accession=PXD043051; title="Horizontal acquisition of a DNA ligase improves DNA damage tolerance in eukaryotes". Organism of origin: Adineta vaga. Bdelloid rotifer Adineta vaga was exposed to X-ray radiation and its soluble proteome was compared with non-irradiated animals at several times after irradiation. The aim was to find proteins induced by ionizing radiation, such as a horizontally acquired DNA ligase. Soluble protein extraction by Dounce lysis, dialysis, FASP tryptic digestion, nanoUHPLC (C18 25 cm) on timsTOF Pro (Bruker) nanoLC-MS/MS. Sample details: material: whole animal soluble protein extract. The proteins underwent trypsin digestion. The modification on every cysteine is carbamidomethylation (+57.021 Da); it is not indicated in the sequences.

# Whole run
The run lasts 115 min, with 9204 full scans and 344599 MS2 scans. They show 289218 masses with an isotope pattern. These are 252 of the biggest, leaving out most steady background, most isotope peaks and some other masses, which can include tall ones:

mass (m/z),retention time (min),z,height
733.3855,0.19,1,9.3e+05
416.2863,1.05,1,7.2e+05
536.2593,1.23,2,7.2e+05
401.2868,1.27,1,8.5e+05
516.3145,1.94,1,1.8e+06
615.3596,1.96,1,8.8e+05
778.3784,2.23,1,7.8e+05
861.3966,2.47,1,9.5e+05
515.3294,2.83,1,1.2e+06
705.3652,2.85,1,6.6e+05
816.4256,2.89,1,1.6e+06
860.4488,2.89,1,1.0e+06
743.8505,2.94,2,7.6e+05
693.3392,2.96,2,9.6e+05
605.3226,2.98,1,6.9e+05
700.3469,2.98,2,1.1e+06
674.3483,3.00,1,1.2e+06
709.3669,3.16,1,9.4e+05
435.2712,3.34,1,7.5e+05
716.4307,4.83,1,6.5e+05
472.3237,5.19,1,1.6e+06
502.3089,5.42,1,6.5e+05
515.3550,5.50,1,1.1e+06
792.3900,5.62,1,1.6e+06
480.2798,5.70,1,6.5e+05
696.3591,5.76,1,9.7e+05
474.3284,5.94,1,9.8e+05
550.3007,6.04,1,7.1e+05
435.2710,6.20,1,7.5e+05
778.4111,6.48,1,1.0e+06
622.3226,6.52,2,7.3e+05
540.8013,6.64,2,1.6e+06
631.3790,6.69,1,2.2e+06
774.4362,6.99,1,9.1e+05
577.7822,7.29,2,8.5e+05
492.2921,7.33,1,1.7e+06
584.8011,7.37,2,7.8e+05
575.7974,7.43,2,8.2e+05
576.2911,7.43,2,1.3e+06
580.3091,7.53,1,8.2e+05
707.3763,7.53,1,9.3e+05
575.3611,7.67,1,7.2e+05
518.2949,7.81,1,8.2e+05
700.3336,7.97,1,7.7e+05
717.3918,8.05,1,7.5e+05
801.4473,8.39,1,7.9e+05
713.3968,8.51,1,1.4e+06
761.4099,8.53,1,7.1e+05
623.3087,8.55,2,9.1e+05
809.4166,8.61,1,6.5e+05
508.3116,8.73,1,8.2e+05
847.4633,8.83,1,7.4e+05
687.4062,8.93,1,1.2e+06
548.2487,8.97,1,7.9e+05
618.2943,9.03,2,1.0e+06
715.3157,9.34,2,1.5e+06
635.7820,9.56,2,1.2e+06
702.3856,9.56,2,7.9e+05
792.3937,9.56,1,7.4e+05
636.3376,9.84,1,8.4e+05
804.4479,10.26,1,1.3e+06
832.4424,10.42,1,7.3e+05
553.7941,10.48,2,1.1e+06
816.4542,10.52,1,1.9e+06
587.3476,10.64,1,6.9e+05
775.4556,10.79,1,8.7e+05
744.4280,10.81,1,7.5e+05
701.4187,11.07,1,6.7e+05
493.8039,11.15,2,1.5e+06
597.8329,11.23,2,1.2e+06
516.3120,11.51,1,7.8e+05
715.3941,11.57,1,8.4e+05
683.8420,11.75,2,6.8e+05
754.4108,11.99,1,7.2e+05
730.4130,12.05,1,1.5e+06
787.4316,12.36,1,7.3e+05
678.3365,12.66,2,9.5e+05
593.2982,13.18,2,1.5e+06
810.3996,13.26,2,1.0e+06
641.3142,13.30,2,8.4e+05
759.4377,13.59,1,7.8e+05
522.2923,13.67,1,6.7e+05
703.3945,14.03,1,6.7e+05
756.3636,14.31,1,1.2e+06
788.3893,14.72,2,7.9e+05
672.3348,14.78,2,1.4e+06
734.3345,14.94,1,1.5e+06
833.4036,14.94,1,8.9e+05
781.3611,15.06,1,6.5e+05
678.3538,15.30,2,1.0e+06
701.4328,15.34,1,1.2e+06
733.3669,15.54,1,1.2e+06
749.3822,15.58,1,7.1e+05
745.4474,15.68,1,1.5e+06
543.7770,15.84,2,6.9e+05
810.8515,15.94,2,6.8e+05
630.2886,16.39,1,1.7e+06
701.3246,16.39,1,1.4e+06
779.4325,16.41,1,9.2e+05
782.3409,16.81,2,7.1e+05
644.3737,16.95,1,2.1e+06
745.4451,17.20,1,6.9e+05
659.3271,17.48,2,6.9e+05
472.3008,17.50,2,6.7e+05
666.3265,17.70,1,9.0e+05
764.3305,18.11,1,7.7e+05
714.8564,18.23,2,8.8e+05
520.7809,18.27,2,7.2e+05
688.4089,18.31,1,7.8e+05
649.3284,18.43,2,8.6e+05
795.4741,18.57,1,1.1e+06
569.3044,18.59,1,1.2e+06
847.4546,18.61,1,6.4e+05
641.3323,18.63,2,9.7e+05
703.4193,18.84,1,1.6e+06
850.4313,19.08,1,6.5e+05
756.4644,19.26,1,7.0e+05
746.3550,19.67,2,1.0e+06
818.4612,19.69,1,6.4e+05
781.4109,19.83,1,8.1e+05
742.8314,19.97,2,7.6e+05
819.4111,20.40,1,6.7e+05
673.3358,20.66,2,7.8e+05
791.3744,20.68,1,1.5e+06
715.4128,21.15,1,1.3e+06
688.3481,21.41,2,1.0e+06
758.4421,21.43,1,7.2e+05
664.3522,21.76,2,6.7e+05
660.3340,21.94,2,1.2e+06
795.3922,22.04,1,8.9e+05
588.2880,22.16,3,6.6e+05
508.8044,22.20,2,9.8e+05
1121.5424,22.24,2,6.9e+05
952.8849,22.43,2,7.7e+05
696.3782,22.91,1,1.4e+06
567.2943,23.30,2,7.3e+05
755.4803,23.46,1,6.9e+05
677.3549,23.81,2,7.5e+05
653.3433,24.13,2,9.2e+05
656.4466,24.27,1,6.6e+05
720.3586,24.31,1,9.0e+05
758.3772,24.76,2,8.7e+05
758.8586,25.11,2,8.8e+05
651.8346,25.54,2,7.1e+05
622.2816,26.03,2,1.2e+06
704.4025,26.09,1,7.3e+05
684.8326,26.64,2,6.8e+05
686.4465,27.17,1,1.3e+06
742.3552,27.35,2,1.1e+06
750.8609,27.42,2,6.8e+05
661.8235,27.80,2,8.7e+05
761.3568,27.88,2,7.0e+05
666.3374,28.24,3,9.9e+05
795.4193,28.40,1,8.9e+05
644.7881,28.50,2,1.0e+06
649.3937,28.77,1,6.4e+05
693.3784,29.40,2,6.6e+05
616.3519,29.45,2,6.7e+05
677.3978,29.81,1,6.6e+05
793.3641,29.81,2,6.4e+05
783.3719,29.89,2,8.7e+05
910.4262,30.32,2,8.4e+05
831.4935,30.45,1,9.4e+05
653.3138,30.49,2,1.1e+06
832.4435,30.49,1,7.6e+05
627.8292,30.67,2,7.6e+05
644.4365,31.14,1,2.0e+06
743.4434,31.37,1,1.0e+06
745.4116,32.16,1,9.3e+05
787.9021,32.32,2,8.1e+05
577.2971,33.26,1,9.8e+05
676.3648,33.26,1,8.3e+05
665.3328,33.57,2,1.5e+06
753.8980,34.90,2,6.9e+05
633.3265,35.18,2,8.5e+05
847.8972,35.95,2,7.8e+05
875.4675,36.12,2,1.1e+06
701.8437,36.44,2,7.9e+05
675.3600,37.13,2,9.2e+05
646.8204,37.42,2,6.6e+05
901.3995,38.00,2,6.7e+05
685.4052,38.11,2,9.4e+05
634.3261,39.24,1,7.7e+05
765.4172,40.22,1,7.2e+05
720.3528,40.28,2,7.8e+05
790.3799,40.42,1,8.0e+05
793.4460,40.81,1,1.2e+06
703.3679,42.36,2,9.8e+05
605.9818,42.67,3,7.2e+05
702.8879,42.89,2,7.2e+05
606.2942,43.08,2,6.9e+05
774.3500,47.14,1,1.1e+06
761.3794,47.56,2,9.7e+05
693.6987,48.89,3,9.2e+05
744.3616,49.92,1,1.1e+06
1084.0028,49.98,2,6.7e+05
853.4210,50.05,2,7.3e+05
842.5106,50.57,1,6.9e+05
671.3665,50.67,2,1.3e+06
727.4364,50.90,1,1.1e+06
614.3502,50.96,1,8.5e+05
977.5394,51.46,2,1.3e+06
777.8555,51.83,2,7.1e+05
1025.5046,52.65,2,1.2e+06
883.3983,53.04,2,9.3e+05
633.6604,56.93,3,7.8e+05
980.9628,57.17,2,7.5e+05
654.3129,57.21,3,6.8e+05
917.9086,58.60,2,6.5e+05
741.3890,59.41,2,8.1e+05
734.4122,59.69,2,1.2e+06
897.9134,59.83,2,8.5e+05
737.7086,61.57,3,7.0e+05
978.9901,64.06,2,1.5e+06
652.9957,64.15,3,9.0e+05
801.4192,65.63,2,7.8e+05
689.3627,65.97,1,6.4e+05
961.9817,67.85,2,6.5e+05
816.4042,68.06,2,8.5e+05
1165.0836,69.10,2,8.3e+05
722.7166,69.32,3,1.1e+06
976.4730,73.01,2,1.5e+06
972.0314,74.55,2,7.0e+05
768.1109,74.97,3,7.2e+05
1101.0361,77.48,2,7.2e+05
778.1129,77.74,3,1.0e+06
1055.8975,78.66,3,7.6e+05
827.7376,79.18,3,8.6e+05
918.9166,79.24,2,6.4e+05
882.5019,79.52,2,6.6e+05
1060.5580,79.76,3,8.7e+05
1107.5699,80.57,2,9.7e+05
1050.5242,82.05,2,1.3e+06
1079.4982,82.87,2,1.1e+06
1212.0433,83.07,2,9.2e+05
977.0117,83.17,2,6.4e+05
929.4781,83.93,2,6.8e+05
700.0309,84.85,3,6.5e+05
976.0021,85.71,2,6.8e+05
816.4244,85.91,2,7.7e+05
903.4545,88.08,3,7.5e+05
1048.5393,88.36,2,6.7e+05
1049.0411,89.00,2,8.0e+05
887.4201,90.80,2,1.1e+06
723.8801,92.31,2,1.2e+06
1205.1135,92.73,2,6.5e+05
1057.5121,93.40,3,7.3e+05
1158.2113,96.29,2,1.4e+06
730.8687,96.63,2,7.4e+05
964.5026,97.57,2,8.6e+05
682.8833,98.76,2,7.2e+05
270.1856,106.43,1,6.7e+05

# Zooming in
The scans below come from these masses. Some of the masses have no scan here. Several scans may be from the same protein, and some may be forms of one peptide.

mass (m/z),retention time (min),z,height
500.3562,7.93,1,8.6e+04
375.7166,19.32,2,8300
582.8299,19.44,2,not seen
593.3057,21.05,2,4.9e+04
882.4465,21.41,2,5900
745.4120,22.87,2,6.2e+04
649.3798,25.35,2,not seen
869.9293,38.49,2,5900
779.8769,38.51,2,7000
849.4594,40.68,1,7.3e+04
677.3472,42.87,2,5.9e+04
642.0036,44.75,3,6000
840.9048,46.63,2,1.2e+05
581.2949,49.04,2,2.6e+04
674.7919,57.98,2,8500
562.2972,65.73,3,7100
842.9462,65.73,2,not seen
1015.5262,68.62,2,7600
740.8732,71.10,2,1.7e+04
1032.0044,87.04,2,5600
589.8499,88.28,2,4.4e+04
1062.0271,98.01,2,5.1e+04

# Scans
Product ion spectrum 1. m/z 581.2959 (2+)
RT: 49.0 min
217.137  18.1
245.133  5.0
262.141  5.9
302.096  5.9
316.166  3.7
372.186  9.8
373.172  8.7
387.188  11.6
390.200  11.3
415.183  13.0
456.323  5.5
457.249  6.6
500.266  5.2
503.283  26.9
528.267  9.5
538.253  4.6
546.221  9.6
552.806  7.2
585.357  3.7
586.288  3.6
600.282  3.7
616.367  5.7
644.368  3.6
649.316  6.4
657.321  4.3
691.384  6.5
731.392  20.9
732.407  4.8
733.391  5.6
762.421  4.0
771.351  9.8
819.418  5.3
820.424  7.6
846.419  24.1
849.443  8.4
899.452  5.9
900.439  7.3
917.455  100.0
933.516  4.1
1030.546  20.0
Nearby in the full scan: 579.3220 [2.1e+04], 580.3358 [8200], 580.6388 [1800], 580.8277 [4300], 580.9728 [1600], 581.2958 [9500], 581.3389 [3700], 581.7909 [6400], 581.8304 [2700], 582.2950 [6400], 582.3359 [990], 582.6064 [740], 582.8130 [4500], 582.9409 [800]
Peak identities:
- 262.14: y2 +DK
- 390.20: y3 +Q
- 503.28: y4 +I
- 616.37: y5 +I
- 731.39: y6 +D
- 846.42: y7 +D
- 917.46: y8 +A
- 1030.55: y9 +L
- 245.13: b2 +ML
- 316.17: b3 +A
- 546.22: b5 +DD
- 900.44: b8 +IIQ
- 372.19: y3-H2O
- 373.17: y3-NH3
- 899.45: y8-H2O
- 217.14: a2
- 302.10: int ADD
- 415.18: int LADD
Proposed peptide: MLADDIIQDK
Chance of being right: 99%
Source protein: Uncharacterized protein (EDS130_LOCUS21718, A0A814RI46, Adineta ricciae)

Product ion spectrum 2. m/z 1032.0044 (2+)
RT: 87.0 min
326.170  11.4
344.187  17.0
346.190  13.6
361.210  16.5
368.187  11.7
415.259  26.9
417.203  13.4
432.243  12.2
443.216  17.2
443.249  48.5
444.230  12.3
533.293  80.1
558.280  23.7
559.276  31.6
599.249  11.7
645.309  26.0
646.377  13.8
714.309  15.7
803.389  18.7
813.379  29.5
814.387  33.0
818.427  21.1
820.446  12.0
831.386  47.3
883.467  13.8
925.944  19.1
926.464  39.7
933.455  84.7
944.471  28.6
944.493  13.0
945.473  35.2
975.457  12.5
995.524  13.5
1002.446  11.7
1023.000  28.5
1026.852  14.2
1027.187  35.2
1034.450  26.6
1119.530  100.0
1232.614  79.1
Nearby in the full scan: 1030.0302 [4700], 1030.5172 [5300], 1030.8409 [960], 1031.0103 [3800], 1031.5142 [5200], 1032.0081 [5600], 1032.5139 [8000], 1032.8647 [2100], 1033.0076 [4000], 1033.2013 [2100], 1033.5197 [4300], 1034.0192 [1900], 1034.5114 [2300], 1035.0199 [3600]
Peak identities:
- 361.21: y3 +DVK
- 432.24: y4 +A
- 533.29: y5 +T
- 646.38: y6 +I
- 818.43: y8 +DG
- 933.46: y9 +D
- 1119.53: y10 +W
- 1232.61: y11 +L
- 975.46: y17 2+
- 344.19: b3 +LTE
- 443.25: b4 +V
- 558.28: b5 +D
- 831.39: b7 +AW[+15.9949]
- 944.47: b8 +L
- 326.17: b3-H2O
- 813.38: b7-H2O
- 926.46: b8-H2O
- 803.39: a7
- 1023.00: precursor-H2O 2+
Proposed peptide: LTEVDAW[+15.9949]LWDDGITADVK
Chance of being right: 50%
Runners-up: another sequence or form - 50%
Source protein: Hypoxia up-regulated protein 1 (EDS130_LOCUS453, A0A813Z5M2, Adineta ricciae), if the peptide is right

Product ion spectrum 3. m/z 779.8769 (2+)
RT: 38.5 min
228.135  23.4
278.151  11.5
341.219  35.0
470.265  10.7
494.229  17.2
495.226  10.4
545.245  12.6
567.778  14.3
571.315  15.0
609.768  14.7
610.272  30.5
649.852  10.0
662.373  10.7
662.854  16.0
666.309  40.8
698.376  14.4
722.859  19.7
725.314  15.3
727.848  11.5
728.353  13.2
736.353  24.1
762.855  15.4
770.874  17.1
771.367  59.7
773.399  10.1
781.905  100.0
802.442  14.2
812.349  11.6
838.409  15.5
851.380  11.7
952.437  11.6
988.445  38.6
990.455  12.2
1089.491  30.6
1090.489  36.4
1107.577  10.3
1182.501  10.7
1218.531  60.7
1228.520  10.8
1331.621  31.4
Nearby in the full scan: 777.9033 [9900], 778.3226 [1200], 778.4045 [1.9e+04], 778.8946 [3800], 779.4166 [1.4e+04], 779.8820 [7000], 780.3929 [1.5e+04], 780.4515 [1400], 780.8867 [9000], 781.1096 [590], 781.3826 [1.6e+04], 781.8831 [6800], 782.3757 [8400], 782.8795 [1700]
Peak identities:
- 278.15: y2 +MK
- 494.23: y4 +SE
- 736.35: y6 +EI
- 851.38: y7 +D
- 988.45: y8 +H
- 1089.49: y9 +T
- 545.25: y9 2+
- 1218.53: y10 +E
- 609.77: y10 2+
- 1331.62: y11 +I
- 666.31: y11 2+
- 722.86: y12 2+ +L
- 228.14: b2 +NL
- 341.22: b3 +I
- 470.27: b4 +E
- 571.32: b5 +T
- 952.44: b8 +HDE
- 567.78: b10-H2O 2+
- 770.87: precursor-H2O 2+
- 771.37: precursor-NH3 2+
- 1090.49: y9 13C
Proposed peptide: NLIETHDEISEMK
Chance of being right: 99%
Source protein: Cilia- and flagella-associated protein 58 central coiled coil domain-containing protein (EDS130_LOCUS10505, A0A814APZ7, Adineta ricciae)

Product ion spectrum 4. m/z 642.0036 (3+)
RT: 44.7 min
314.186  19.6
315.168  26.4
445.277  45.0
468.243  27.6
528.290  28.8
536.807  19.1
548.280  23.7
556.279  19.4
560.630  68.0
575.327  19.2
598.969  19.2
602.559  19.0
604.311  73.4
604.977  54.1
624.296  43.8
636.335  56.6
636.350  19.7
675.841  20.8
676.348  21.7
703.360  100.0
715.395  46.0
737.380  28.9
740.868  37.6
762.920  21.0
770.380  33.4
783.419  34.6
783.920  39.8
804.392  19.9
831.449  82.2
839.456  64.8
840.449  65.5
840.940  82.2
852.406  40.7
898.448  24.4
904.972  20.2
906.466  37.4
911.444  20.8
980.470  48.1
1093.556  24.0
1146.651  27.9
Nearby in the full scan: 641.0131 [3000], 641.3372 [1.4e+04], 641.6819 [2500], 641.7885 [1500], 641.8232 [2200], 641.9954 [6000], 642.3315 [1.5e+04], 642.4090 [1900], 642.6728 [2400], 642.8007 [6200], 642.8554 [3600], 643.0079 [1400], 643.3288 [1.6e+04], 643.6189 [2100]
Peak identities:
- 445.28: y4
- 703.36: y6 +EE
- 831.45: y7 +K
- 536.81: y9 2+ +QL
- 783.42: y13 2+
- 840.45: y14 2+ +N
- 560.63: y14 3+
- 604.31: y15 3+ +M
- 624.30: b5
- 737.38: b6 +I
- 852.41: b7 +D
- 980.47: b8 +Q
- 1093.56: b9 +L
- 675.84: b11 2+ +KE
- 314.19: y3-H2O
- 315.17: y3-NH3
- 528.29: y9-NH3 2+
- 636.34: precursor-NH3 3+
- 676.35: b11 2+ 13C
- 783.92: y13 2+ 13C
Proposed peptide: IMNHQIDQLKEEIQGK
Chance of being right: 99%
Source protein: Cilia- and flagella-associated protein 58 central coiled coil domain-containing protein (EDS130_LOCUS10505, A0A814APZ7, Adineta ricciae)

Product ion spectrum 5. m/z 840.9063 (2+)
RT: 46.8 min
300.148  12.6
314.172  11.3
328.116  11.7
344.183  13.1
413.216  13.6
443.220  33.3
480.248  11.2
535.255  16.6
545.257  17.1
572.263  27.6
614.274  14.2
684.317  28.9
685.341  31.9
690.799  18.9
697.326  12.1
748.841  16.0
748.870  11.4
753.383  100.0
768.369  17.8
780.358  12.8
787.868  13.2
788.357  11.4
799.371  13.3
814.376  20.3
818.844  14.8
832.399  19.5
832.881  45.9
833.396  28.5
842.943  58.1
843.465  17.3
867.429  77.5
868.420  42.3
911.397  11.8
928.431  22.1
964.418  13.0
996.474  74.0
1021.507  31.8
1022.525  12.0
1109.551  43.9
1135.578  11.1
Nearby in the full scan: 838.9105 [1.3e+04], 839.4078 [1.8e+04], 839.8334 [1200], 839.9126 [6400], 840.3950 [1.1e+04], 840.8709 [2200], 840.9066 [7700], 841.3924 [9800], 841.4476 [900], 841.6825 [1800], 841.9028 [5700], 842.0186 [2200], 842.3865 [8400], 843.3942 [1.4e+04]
Peak identities:
- 753.38: y6
- 867.43: y7 +N
- 996.47: y8 +E
- 1109.55: y9 +L
- 684.32: y11 2+ +EE
- 748.84: y12 2+ +E
- 314.17: b3 +ALE
- 443.22: b4 +E
- 572.26: b5 +E
- 685.34: b6 +L
- 814.38: b7 +E
- 928.43: b8 +N
- 911.40: b8-NH3
- 832.40: precursor-NH3 2+
Proposed peptide: ALEEELENPMNVHR
Chance of being right: 99%
Source protein: Cilia- and flagella-associated protein 58 central coiled coil domain-containing protein (EDS130_LOCUS10505, A0A814APZ7, Adineta ricciae)

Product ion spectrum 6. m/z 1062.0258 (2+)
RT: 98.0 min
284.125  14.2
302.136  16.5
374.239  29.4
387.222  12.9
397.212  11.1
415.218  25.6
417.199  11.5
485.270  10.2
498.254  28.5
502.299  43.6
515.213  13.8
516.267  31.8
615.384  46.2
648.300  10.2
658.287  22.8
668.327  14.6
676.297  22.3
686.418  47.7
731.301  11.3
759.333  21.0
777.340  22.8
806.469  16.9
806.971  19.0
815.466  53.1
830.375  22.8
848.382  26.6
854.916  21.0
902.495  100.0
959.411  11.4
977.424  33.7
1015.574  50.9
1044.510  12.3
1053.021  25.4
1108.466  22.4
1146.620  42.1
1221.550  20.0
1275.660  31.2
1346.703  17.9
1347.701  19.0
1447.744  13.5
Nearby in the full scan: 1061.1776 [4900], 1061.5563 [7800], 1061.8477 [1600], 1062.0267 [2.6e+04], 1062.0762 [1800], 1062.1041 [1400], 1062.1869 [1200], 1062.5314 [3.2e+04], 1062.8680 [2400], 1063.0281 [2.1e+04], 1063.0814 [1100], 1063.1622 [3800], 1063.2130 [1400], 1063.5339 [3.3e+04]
Peak identities: none made
Proposed peptide: unidentified

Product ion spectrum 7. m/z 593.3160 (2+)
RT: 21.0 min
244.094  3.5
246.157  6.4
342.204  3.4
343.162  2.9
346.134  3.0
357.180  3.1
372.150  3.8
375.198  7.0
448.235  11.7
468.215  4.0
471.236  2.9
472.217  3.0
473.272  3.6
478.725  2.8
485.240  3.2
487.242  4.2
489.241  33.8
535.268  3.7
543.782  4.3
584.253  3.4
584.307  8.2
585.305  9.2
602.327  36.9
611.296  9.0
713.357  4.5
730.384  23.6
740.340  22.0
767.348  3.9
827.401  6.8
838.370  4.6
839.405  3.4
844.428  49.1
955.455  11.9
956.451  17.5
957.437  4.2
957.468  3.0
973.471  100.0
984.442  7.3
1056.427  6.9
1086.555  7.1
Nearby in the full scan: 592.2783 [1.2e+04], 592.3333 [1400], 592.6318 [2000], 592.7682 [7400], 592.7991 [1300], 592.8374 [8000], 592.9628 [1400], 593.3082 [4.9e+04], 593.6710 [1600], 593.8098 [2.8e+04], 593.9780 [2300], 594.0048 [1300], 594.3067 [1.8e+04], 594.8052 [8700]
Peak identities:
- 246.16: y2 +AR
- 375.20: y3 +E
- 489.24: y4 +N
- 602.33: y5 +L
- 730.38: y6 +Q
- 844.43: y7 +N
- 973.47: y8 +E
- 487.24: y8 2+
- 1086.56: y9 +I
- 543.78: y9 2+
- 342.20: b3 +VIE
- 584.31: b5 +NQ
- 471.24: y4-H2O
- 472.22: y4-NH3
- 585.31: y5-NH3
- 713.36: y6-NH3
- 357.18: y6-NH3 2+
- 827.40: y7-NH3
- 955.46: y8-H2O
- 956.45: y8-NH3
- 478.73: y8-NH3 2+
- 535.27: y9-NH3 2+
- 244.09: int EN
- 372.15: int ENQ
- 485.24: int IENQ
Proposed peptide: VIENQLNEAR
Chance of being right: 99%
Source protein: Uncharacterized protein (EDS130_LOCUS21718, A0A814RI46, Adineta ricciae)

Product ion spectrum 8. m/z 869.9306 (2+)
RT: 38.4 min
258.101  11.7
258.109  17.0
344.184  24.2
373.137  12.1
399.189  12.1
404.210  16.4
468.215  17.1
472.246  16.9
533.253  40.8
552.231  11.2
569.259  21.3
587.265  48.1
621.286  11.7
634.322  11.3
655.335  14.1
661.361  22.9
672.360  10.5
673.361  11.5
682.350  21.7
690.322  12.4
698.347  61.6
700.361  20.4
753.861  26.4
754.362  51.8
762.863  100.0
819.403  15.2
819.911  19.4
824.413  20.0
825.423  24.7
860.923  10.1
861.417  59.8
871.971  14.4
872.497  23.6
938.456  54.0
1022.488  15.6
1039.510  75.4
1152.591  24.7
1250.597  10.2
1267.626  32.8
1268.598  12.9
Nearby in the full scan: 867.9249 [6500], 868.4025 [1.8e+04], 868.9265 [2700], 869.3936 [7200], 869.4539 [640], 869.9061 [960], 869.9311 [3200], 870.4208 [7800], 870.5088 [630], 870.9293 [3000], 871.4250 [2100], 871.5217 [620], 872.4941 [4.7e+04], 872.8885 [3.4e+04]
Peak identities:
- 533.25: y5
- 661.36: y6 +K
- 824.41: y7 +Y
- 938.46: y8 +N
- 1039.51: y9 +T
- 1152.59: y10 +I
- 1267.63: y11 +D
- 634.32: y11 2+
- 698.35: y12 2+ +Q
- 762.86: y13 2+ +E
- 819.40: y14 2+ +L
- 344.18: b3 +TLE
- 472.25: b4 +Q
- 587.27: b5 +D
- 700.36: b6 +I
- 1022.49: y9-NH3
- 1250.60: y11-NH3
- 753.86: y13-H2O 2+
- 754.36: y13-NH3 2+
- 569.26: b5-H2O
- 682.35: b6-H2O
- 672.36: a6
- 860.92: precursor-H2O 2+
- 861.42: precursor-NH3 2+
- 258.11: int EQ
- 373.14: int EQD
- 819.91: y14 2+ 13C
Proposed peptide: TLEQDITNYKDEAAK
Chance of being right: 99%
Source protein: a variant or close relative of Cilia- and flagella-associated protein 58 central coiled coil domain-containing protein (EDS130_LOCUS10505, A0A814APZ7, Adineta ricciae)

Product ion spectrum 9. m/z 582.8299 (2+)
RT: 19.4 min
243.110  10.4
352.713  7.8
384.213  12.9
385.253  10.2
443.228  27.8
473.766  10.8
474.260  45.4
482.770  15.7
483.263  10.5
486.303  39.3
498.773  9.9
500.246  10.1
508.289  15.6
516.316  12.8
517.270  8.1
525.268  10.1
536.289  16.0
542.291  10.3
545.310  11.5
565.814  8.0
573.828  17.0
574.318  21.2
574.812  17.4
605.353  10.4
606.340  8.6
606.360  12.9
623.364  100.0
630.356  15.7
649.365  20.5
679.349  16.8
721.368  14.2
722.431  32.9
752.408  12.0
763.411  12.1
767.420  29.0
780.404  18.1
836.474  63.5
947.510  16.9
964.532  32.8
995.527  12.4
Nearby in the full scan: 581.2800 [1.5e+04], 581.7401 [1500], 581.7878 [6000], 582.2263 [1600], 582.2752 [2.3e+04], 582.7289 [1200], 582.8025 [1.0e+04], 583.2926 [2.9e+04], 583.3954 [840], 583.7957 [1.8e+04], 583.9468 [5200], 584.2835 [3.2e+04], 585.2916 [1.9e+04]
Peak identities:
- 385.25: y3 +PIR
- 486.30: y4 +T
- 623.36: y5 +H
- 722.43: y6 +V
- 836.47: y7 +N
- 964.53: y8 +Q
- 482.77: y8 2+
- 443.23: b4
- 542.29: b5 +V
- 679.35: b6 +H
- 780.40: b7 +T
- 605.35: y5-H2O
- 606.34: y5-NH3
- 352.71: y6-H2O 2+
- 947.51: y8-NH3
- 473.77: y8-H2O 2+
- 474.26: y8-NH3 2+
- 525.27: b5-NH3
- 752.41: a7
- 573.83: precursor-H2O 2+
- 574.32: precursor-NH3 2+
- 243.11: int QN
Proposed peptide: SLQNVHTPIR
Chance of being right: 99%
Source protein: UDENN domain-containing protein (EDS130_LOCUS873, A0A813MW36, Adineta ricciae)

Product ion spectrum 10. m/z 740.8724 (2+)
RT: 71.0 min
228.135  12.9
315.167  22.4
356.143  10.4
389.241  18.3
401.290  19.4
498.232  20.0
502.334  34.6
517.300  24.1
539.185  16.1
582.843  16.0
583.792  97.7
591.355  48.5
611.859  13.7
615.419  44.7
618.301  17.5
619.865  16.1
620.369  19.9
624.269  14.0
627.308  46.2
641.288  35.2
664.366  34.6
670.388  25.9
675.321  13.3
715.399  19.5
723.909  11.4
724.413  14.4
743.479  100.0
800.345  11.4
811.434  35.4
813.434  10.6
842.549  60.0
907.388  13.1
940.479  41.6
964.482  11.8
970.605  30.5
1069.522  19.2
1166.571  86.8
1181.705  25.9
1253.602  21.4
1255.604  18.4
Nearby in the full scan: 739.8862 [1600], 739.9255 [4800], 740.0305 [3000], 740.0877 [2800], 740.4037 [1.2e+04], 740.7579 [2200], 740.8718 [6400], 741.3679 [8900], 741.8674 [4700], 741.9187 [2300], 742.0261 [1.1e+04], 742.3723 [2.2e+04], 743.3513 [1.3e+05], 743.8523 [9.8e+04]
Peak identities:
- 389.24: y3 +EIK
- 517.30: y4 +Q
- 664.37: y5 +F
- 811.43: y6 +F
- 940.48: y7 +E
- 1069.52: y8 +E
- 1166.57: y9 +P
- 583.79: y9 2+
- 1253.60: y10 +S
- 627.31: y10 2+
- 228.14: b2 +LN
- 315.17: b3 +S
- 618.30: y10-H2O 2+
- 675.32: y11-H2O 2+
- 800.35: b7-NH3
Proposed peptide: LNSPEEFFQEIK
Chance of being right: 99%
Source protein: Uncharacterized protein (EDS130_LOCUS21718, A0A814RI46, Adineta ricciae)

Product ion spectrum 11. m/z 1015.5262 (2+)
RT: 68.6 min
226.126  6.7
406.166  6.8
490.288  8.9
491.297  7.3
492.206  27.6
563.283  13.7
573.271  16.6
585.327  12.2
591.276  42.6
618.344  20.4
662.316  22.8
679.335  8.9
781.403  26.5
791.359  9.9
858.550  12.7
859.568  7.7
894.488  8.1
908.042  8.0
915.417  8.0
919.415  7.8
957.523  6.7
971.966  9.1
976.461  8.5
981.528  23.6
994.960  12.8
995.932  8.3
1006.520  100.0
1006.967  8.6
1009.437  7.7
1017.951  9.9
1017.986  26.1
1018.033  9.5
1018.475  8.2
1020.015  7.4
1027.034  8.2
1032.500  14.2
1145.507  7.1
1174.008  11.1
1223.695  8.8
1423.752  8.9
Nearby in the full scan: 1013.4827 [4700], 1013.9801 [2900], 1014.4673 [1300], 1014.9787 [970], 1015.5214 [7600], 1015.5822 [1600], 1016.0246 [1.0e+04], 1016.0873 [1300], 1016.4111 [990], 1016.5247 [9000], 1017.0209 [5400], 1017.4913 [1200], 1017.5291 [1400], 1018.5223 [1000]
Peak identities:
- 490.29: y4
- 618.34: y5 +Q
- 781.40: y6 +Y
- 894.49: y7 +I
- 981.53: y8 +S
- 679.34: b7
- 492.21: b5-NH3
- 591.28: b6-NH3
- 662.32: b7-NH3
- 791.36: b8-NH3
- 919.42: b9-NH3
- 1032.50: b10-NH3
- 1006.52: precursor-H2O 2+
Proposed peptide: QPGPEVAEQLSIYQETLK
Chance of being right: 90%
Source protein: Cilia- and flagella-associated protein 58 central coiled coil domain-containing protein (EDS130_LOCUS10505, A0A814APZ7, Adineta ricciae)

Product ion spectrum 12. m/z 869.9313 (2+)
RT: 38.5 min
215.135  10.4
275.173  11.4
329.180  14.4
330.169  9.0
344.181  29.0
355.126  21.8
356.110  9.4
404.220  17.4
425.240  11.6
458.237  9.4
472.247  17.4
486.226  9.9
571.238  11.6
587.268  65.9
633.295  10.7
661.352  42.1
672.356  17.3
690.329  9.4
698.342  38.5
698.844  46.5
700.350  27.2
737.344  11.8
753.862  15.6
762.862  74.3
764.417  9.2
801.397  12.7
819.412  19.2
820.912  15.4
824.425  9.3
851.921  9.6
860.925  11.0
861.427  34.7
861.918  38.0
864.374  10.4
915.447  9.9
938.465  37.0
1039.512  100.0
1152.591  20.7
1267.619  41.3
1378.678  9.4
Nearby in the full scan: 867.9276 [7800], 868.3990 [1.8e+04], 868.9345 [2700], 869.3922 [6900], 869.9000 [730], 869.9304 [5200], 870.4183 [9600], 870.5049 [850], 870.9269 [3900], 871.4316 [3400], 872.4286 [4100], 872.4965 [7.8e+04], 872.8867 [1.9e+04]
Same precursor as scan 8 and at about the same time. The peaks in common include that scan's y7, y8, y9, y10, y11, y12 2+, y13 2+ and y14 2+.
Peak identities:
- 661.35: y6
- 824.43: y7 +Y
- 938.47: y8 +N
- 1039.51: y9 +T
- 1152.59: y10 +I
- 1267.62: y11 +D
- 698.34: y12 2+ +Q
- 762.86: y13 2+ +E
- 819.41: y14 2+ +L
- 215.14: b2 +TL
- 344.18: b3 +E
- 472.25: b4 +Q
- 587.27: b5 +D
- 700.35: b6 +I
- 801.40: b7 +T
- 915.45: b8 +N
- 753.86: y13-H2O 2+
- 672.36: a6
- 860.93: precursor-H2O 2+
- 861.43: precursor-NH3 2+
- 329.18: int ITN
- 330.17: int DIT
- 698.84: y12 2+ 13C
Proposed peptide: TLEQDITNYKDEAAK
Chance of being right: 99%
Source protein: a variant or close relative of Cilia- and flagella-associated protein 58 central coiled coil domain-containing protein (EDS130_LOCUS10505, A0A814APZ7, Adineta ricciae)

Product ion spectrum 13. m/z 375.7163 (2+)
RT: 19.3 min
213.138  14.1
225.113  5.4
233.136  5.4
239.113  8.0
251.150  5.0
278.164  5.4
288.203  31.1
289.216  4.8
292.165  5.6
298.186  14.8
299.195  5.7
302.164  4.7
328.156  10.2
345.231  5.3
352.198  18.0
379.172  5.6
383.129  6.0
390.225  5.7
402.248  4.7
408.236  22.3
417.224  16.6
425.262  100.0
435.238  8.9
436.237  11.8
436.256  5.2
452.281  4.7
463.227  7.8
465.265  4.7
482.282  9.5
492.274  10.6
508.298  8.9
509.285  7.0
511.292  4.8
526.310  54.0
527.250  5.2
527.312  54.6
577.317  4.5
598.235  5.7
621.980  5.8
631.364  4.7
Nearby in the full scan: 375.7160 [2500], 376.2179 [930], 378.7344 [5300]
Peak identities:
- 288.20: y2 +IR
- 345.23: y3 +G
- 402.25: y4 +G
- 463.23: b5
- 435.24: a5
Proposed peptide: GYKGGIR
Chance of being right: 50%
Runners-up: another sequence or form - 50%
Source protein: ADP-ribosylglycohydrolase (EDS130_LOCUS20765, A0A814Q6W4, Adineta ricciae), if the peptide is right

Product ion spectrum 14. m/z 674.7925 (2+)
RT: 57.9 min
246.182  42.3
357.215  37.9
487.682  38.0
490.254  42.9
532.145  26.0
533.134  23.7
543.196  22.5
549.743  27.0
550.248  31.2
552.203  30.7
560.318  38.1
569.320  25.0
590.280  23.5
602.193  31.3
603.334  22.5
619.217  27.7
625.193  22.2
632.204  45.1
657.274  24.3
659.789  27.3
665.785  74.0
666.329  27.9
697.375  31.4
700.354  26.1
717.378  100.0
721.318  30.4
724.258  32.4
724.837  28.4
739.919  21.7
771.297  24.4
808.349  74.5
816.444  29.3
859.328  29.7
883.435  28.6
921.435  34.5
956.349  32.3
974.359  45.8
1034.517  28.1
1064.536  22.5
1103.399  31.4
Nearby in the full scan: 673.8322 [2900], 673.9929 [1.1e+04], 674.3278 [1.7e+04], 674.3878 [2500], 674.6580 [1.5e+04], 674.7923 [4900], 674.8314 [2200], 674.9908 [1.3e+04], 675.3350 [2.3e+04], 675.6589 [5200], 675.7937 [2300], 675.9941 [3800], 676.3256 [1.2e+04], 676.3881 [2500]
Peak identities: none made
Proposed peptide: not identified

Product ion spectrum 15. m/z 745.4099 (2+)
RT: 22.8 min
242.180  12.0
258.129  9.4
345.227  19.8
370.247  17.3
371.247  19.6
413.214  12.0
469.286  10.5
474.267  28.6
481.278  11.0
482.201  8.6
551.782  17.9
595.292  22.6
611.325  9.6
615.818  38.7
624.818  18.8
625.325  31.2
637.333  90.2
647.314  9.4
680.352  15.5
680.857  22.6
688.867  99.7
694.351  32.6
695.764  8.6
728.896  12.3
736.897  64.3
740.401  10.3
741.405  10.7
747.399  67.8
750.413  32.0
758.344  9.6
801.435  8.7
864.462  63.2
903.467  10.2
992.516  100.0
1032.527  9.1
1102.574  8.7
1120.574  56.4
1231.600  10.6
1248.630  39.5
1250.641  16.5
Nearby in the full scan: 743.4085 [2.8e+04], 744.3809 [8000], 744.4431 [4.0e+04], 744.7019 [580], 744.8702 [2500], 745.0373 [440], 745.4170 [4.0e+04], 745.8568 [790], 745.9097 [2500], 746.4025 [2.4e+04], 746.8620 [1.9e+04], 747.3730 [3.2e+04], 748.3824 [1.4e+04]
Peak identities:
- 345.23: y3 +AVR
- 474.27: y4 +E
- 637.33: y5 +Y
- 750.41: y6 +L
- 864.46: y7 +N
- 992.52: y8 +Q
- 1120.57: y9 +Q
- 1248.63: y10 +Q
- 624.82: y10 2+
- 688.87: y11 2+ +K
- 370.25: b3 +LKQ
- 740.40: b6 +QQN
- 1102.57: y9-H2O
- 551.78: y9-H2O 2+
- 1231.60: y10-NH3
- 615.82: y10-H2O 2+
- 680.35: y11-NH3 2+
- 481.28: b4-NH3
- 736.90: precursor-NH3 2+
- 680.86: y11-NH3 2+ 13C
Proposed peptide: LKQQQNLYEAVR
Chance of being right: 99%
Source protein: Cilia- and flagella-associated protein 58 central coiled coil domain-containing protein (EDS130_LOCUS10505, A0A814APZ7, Adineta ricciae)

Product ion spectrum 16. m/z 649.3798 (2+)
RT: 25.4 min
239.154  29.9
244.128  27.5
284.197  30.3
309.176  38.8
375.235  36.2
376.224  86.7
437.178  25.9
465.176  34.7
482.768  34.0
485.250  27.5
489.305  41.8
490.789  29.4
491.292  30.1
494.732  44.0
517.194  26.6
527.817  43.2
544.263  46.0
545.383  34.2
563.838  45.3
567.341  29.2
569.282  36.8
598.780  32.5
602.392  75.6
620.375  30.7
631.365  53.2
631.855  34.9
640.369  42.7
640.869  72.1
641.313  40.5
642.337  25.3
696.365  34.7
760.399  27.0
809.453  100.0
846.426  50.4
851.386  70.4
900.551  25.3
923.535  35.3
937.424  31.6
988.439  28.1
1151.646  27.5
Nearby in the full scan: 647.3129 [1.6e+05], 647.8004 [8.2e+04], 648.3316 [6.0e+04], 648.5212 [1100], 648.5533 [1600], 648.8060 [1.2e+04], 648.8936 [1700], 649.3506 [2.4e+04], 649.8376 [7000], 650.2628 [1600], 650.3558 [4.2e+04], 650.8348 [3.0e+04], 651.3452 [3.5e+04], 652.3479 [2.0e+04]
Peak identities:
- 376.22: y3 +TQK
- 489.31: y4 +L
- 602.39: y5 +I
- 900.55: y8 +GQI
- 527.82: y10 2+ +GP
- 244.13: b2 +KD
- 696.37: b7
- 809.45: b8 +I
- 1151.65: b11 +LTQ
- 490.79: y9-NH3 2+
- 640.37: precursor-H2O 2+
- 640.87: precursor-NH3 2+
- 491.29: y9-NH3 2+ 13C
Proposed peptide: KDGPGQIILTQK
Chance of being right: 98%
Source protein: UDENN domain-containing protein (EDS130_LOCUS873, A0A813MW36, Adineta ricciae)

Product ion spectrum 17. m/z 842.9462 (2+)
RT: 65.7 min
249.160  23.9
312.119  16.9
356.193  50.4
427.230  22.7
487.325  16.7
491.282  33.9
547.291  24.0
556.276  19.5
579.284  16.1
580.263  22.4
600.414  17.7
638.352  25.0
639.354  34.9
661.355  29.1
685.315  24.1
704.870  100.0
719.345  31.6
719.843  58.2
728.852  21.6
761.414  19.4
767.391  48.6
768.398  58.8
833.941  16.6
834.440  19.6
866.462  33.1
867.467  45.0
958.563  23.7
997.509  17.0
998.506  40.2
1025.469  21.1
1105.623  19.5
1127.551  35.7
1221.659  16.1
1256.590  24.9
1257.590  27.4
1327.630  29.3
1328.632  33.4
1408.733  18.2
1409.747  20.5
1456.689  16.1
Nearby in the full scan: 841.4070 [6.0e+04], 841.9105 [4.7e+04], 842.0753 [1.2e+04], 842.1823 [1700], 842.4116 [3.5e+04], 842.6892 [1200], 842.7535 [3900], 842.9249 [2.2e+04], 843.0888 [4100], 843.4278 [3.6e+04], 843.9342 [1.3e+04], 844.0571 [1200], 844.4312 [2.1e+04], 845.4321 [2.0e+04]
Peak identities:
- 487.33: y4
- 600.41: y5 +I
- 958.56: y8 +DDK
- 1105.62: y9 +F
- 661.36: y11 2+ +TD
- 1408.73: y12 +S
- 704.87: y12 2+
- 761.41: y13 2+ +L
- 580.26: b5
- 249.16: a2
- 833.94: precursor-H2O 2+
- 834.44: precursor-NH3 2+
- 1409.75: y12 13C
Proposed peptide: YLSTDFDDKINLLK
Chance of being right: 99%
Source protein: Hypoxia up-regulated protein 1 (EDS130_LOCUS453, A0A813Z5M2, Adineta ricciae)
Likely interfering peptide: NIQAEEMVEFSSGLK, 2+, precursor 841.41. Ions: b3 356.19, b4 427.23, y5 491.28, b5 556.28, y6 638.35, b6 685.32, y7 767.39, y8 866.46, y9 997.51

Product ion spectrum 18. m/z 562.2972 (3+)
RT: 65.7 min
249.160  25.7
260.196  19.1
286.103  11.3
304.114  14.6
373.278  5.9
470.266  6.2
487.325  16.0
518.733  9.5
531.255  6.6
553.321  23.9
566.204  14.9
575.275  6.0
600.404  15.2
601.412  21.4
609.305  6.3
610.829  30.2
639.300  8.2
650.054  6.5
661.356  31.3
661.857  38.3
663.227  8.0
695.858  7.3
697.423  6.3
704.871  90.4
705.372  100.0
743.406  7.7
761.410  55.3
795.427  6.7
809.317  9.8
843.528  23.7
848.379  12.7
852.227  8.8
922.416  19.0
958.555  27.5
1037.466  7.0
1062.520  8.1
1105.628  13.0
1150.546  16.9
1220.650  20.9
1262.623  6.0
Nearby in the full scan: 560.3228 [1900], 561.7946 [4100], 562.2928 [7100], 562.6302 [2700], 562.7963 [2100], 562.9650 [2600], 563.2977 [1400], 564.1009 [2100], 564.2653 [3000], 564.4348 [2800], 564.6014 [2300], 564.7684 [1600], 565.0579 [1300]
The same neutral mass as scan 17, in a different charge state and at about the same time. The peaks in common include that scan's y4, y5, y8, y9, y11 2+, y12 2+ and y13 2+.
Peak identities:
- 260.20: y2 +LK
- 373.28: y3 +L
- 487.33: y4 +N
- 600.40: y5 +I
- 843.53: y7 +DK
- 958.56: y8 +D
- 1105.63: y9 +F
- 553.32: y9 2+
- 1220.65: y10 +D
- 610.83: y10 2+
- 661.36: y11 2+ +T
- 704.87: y12 2+ +S
- 761.41: y13 2+ +L
- 695.86: y12-H2O 2+
- 249.16: a2
- 286.10: int STD-H2O
- 304.11: int STD
- 661.86: y11 2+ 13C
- 705.37: y12 2+ 13C
Proposed peptide: YLSTDFDDKINLLK
Chance of being right: 99%
Source protein: Hypoxia up-regulated protein 1 (EDS130_LOCUS453, A0A813Z5M2, Adineta ricciae)

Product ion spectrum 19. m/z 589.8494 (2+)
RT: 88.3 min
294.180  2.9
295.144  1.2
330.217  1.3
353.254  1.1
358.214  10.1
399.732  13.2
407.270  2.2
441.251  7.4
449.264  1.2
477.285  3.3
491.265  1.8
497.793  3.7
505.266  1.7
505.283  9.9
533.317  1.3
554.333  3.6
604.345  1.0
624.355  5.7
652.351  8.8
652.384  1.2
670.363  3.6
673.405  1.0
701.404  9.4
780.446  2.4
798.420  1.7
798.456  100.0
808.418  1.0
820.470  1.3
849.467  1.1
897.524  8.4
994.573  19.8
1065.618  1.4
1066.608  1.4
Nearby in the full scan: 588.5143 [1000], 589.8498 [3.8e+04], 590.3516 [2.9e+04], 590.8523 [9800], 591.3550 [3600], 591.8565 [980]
Peak identities:
- 294.18: y2 +FK
- 441.25: y3 +F
- 701.40: y5 +LF
- 798.46: y6 +P
- 399.73: y6 2+
- 897.52: y7 +V
- 449.26: y7 2+
- 994.57: y8 +P
- 497.79: y8 2+
- 1065.62: y9 +A
- 295.14: int FF
- 358.21: int PLF
- 505.28: int PLFF
- 554.33: int PVPLF
- 652.35: int PLFFF
Proposed peptide: LAPVPLFFFK
Chance of being right: 98%
Source protein: ADP-ribosylglycohydrolase (EDS130_LOCUS20765, A0A814Q6W4, Adineta ricciae)

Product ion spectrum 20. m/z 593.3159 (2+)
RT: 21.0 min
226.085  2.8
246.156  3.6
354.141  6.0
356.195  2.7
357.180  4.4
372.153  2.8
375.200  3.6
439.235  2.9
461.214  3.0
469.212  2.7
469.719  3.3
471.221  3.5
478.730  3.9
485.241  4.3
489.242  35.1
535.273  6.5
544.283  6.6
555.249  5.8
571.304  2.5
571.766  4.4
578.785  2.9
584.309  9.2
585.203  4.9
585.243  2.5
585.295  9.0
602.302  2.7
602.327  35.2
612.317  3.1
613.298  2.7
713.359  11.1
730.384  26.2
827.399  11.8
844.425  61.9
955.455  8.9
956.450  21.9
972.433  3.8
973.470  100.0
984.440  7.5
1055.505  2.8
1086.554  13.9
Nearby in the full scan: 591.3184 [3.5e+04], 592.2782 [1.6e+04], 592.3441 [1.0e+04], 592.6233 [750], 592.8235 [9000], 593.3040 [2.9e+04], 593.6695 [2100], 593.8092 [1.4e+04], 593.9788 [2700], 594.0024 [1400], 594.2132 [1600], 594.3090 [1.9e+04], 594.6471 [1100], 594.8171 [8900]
Same precursor as scan 7 and at about the same time. Recurring here: scan 7's y2, y3, y4, y5, y6, y7, y8 and y9.
Peak identities:
- 246.16: y2 +AR
- 375.20: y3 +E
- 489.24: y4 +N
- 602.33: y5 +L
- 730.38: y6 +Q
- 844.43: y7 +N
- 973.47: y8 +E
- 1086.55: y9 +I
- 584.31: b5
- 585.30: y5-NH3
- 713.36: y6-NH3
- 357.18: y6-NH3 2+
- 827.40: y7-NH3
- 955.46: y8-H2O
- 956.45: y8-NH3
- 478.73: y8-NH3 2+
- 535.27: y9-NH3 2+
- 354.14: int ENQ-H2O
- 356.20: int NQL
- 372.15: int ENQ
Proposed peptide: VIENQLNEAR
Chance of being right: 99%
Source protein: Uncharacterized protein (EDS130_LOCUS21718, A0A814RI46, Adineta ricciae)

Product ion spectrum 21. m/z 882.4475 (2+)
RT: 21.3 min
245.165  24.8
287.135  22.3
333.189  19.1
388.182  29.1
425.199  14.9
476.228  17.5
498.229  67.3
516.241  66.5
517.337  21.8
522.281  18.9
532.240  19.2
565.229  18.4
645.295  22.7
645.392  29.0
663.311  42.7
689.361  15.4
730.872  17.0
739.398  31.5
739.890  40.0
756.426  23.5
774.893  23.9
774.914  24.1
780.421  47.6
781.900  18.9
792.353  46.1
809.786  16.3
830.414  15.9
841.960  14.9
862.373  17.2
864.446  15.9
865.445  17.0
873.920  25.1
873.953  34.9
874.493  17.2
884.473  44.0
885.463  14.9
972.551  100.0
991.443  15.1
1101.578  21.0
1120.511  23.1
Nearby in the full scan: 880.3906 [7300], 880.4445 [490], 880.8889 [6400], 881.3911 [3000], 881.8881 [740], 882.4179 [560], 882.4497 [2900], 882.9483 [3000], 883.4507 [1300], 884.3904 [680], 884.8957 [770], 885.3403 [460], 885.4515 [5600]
Peak identities:
- 517.34: y4
- 645.39: y5 +Q
- 972.55: y8 +AQQ
- 1101.58: y9 +E
- 388.18: b4
- 516.24: b5 +Q
- 663.31: b6 +F
- 792.35: b7 +E
- 991.44: b9 +AQ
- 756.43: y6-NH3
- 884.47: y7-NH3
- 498.23: b5-H2O
- 645.30: b6-H2O
- 873.95: precursor-NH3 2+
Proposed peptide: AQTSQFEAQQQELKK
Chance of being right: 98%
Source protein: a variant or close relative of Cilia- and flagella-associated protein 58 central coiled coil domain-containing protein (EDS130_LOCUS10505, A0A814APZ7, Adineta ricciae)

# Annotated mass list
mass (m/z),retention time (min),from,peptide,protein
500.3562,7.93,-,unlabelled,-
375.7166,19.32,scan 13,GYKGGIR (uncertain),"ADP-ribosylglycohydrolase (A0A814Q6W4), if the peptide is right"
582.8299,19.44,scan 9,SLQNVHTPIR,UDENN domain-containing protein (A0A813MW36)
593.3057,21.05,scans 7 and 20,VIENQLNEAR,Uncharacterized protein (A0A814RI46)
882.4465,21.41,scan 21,AQTSQFEAQQQELKK,a variant or close relative of Cilia- and flagella-associated protein 58 central coiled coil domain-containing protein (A0A814APZ7)
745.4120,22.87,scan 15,LKQQQNLYEAVR,Cilia- and flagella-associated protein 58 central coiled coil domain-containing protein (A0A814APZ7)
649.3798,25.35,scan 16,KDGPGQIILTQK,UDENN domain-containing protein (A0A813MW36)
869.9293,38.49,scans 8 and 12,TLEQDITNYKDEAAK,a variant or close relative of Cilia- and flagella-associated protein 58 central coiled coil domain-containing protein (A0A814APZ7)
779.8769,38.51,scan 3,NLIETHDEISEMK,Cilia- and flagella-associated protein 58 central coiled coil domain-containing protein (A0A814APZ7)
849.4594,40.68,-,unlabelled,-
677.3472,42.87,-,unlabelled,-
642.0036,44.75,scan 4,IMNHQIDQLKEEIQGK,Cilia- and flagella-associated protein 58 central coiled coil domain-containing protein (A0A814APZ7)
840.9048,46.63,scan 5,ALEEELENPMNVHR,Cilia- and flagella-associated protein 58 central coiled coil domain-containing protein (A0A814APZ7)
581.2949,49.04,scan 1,MLADDIIQDK,Uncharacterized protein (A0A814RI46)
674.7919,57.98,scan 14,unlabelled,-
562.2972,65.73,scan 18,YLSTDFDDKINLLK,Hypoxia up-regulated protein 1 (A0A813Z5M2)
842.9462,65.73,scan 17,YLSTDFDDKINLLK,Hypoxia up-regulated protein 1 (A0A813Z5M2)
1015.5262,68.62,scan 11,QPGPEVAEQLSIYQETLK,Cilia- and flagella-associated protein 58 central coiled coil domain-containing protein (A0A814APZ7)
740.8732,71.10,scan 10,LNSPEEFFQEIK,Uncharacterized protein (A0A814RI46)
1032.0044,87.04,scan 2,LTEVDAW[+15.9949]LWDDGITADVK (uncertain),"Hypoxia up-regulated protein 1 (A0A813Z5M2), if the peptide is right"
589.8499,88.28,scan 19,LAPVPLFFFK,ADP-ribosylglycohydrolase (A0A814Q6W4)
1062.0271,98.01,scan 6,unlabelled,-

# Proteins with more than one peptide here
- Scans 1, 7, 10 and 20: 3 peptides of Uncharacterized protein (EDS130_LOCUS21718, A0A814RI46, Adineta ricciae). These scans cover residues 136-145, 427-438 and 447-456 of its 488 residues.
- Scans 3, 4, 5, 8, 11, 12, 15 and 21: 7 peptides of Cilia- and flagella-associated protein 58 central coiled coil domain-containing protein (EDS130_LOCUS10505, A0A814APZ7, Adineta ricciae) or of its close relatives.
- Scans 9 and 16: 2 peptides of UDENN domain-containing protein (EDS130_LOCUS873, A0A813MW36, Adineta ricciae). These scans cover residues 614-623 and 1079-1090 of its 1672 residues.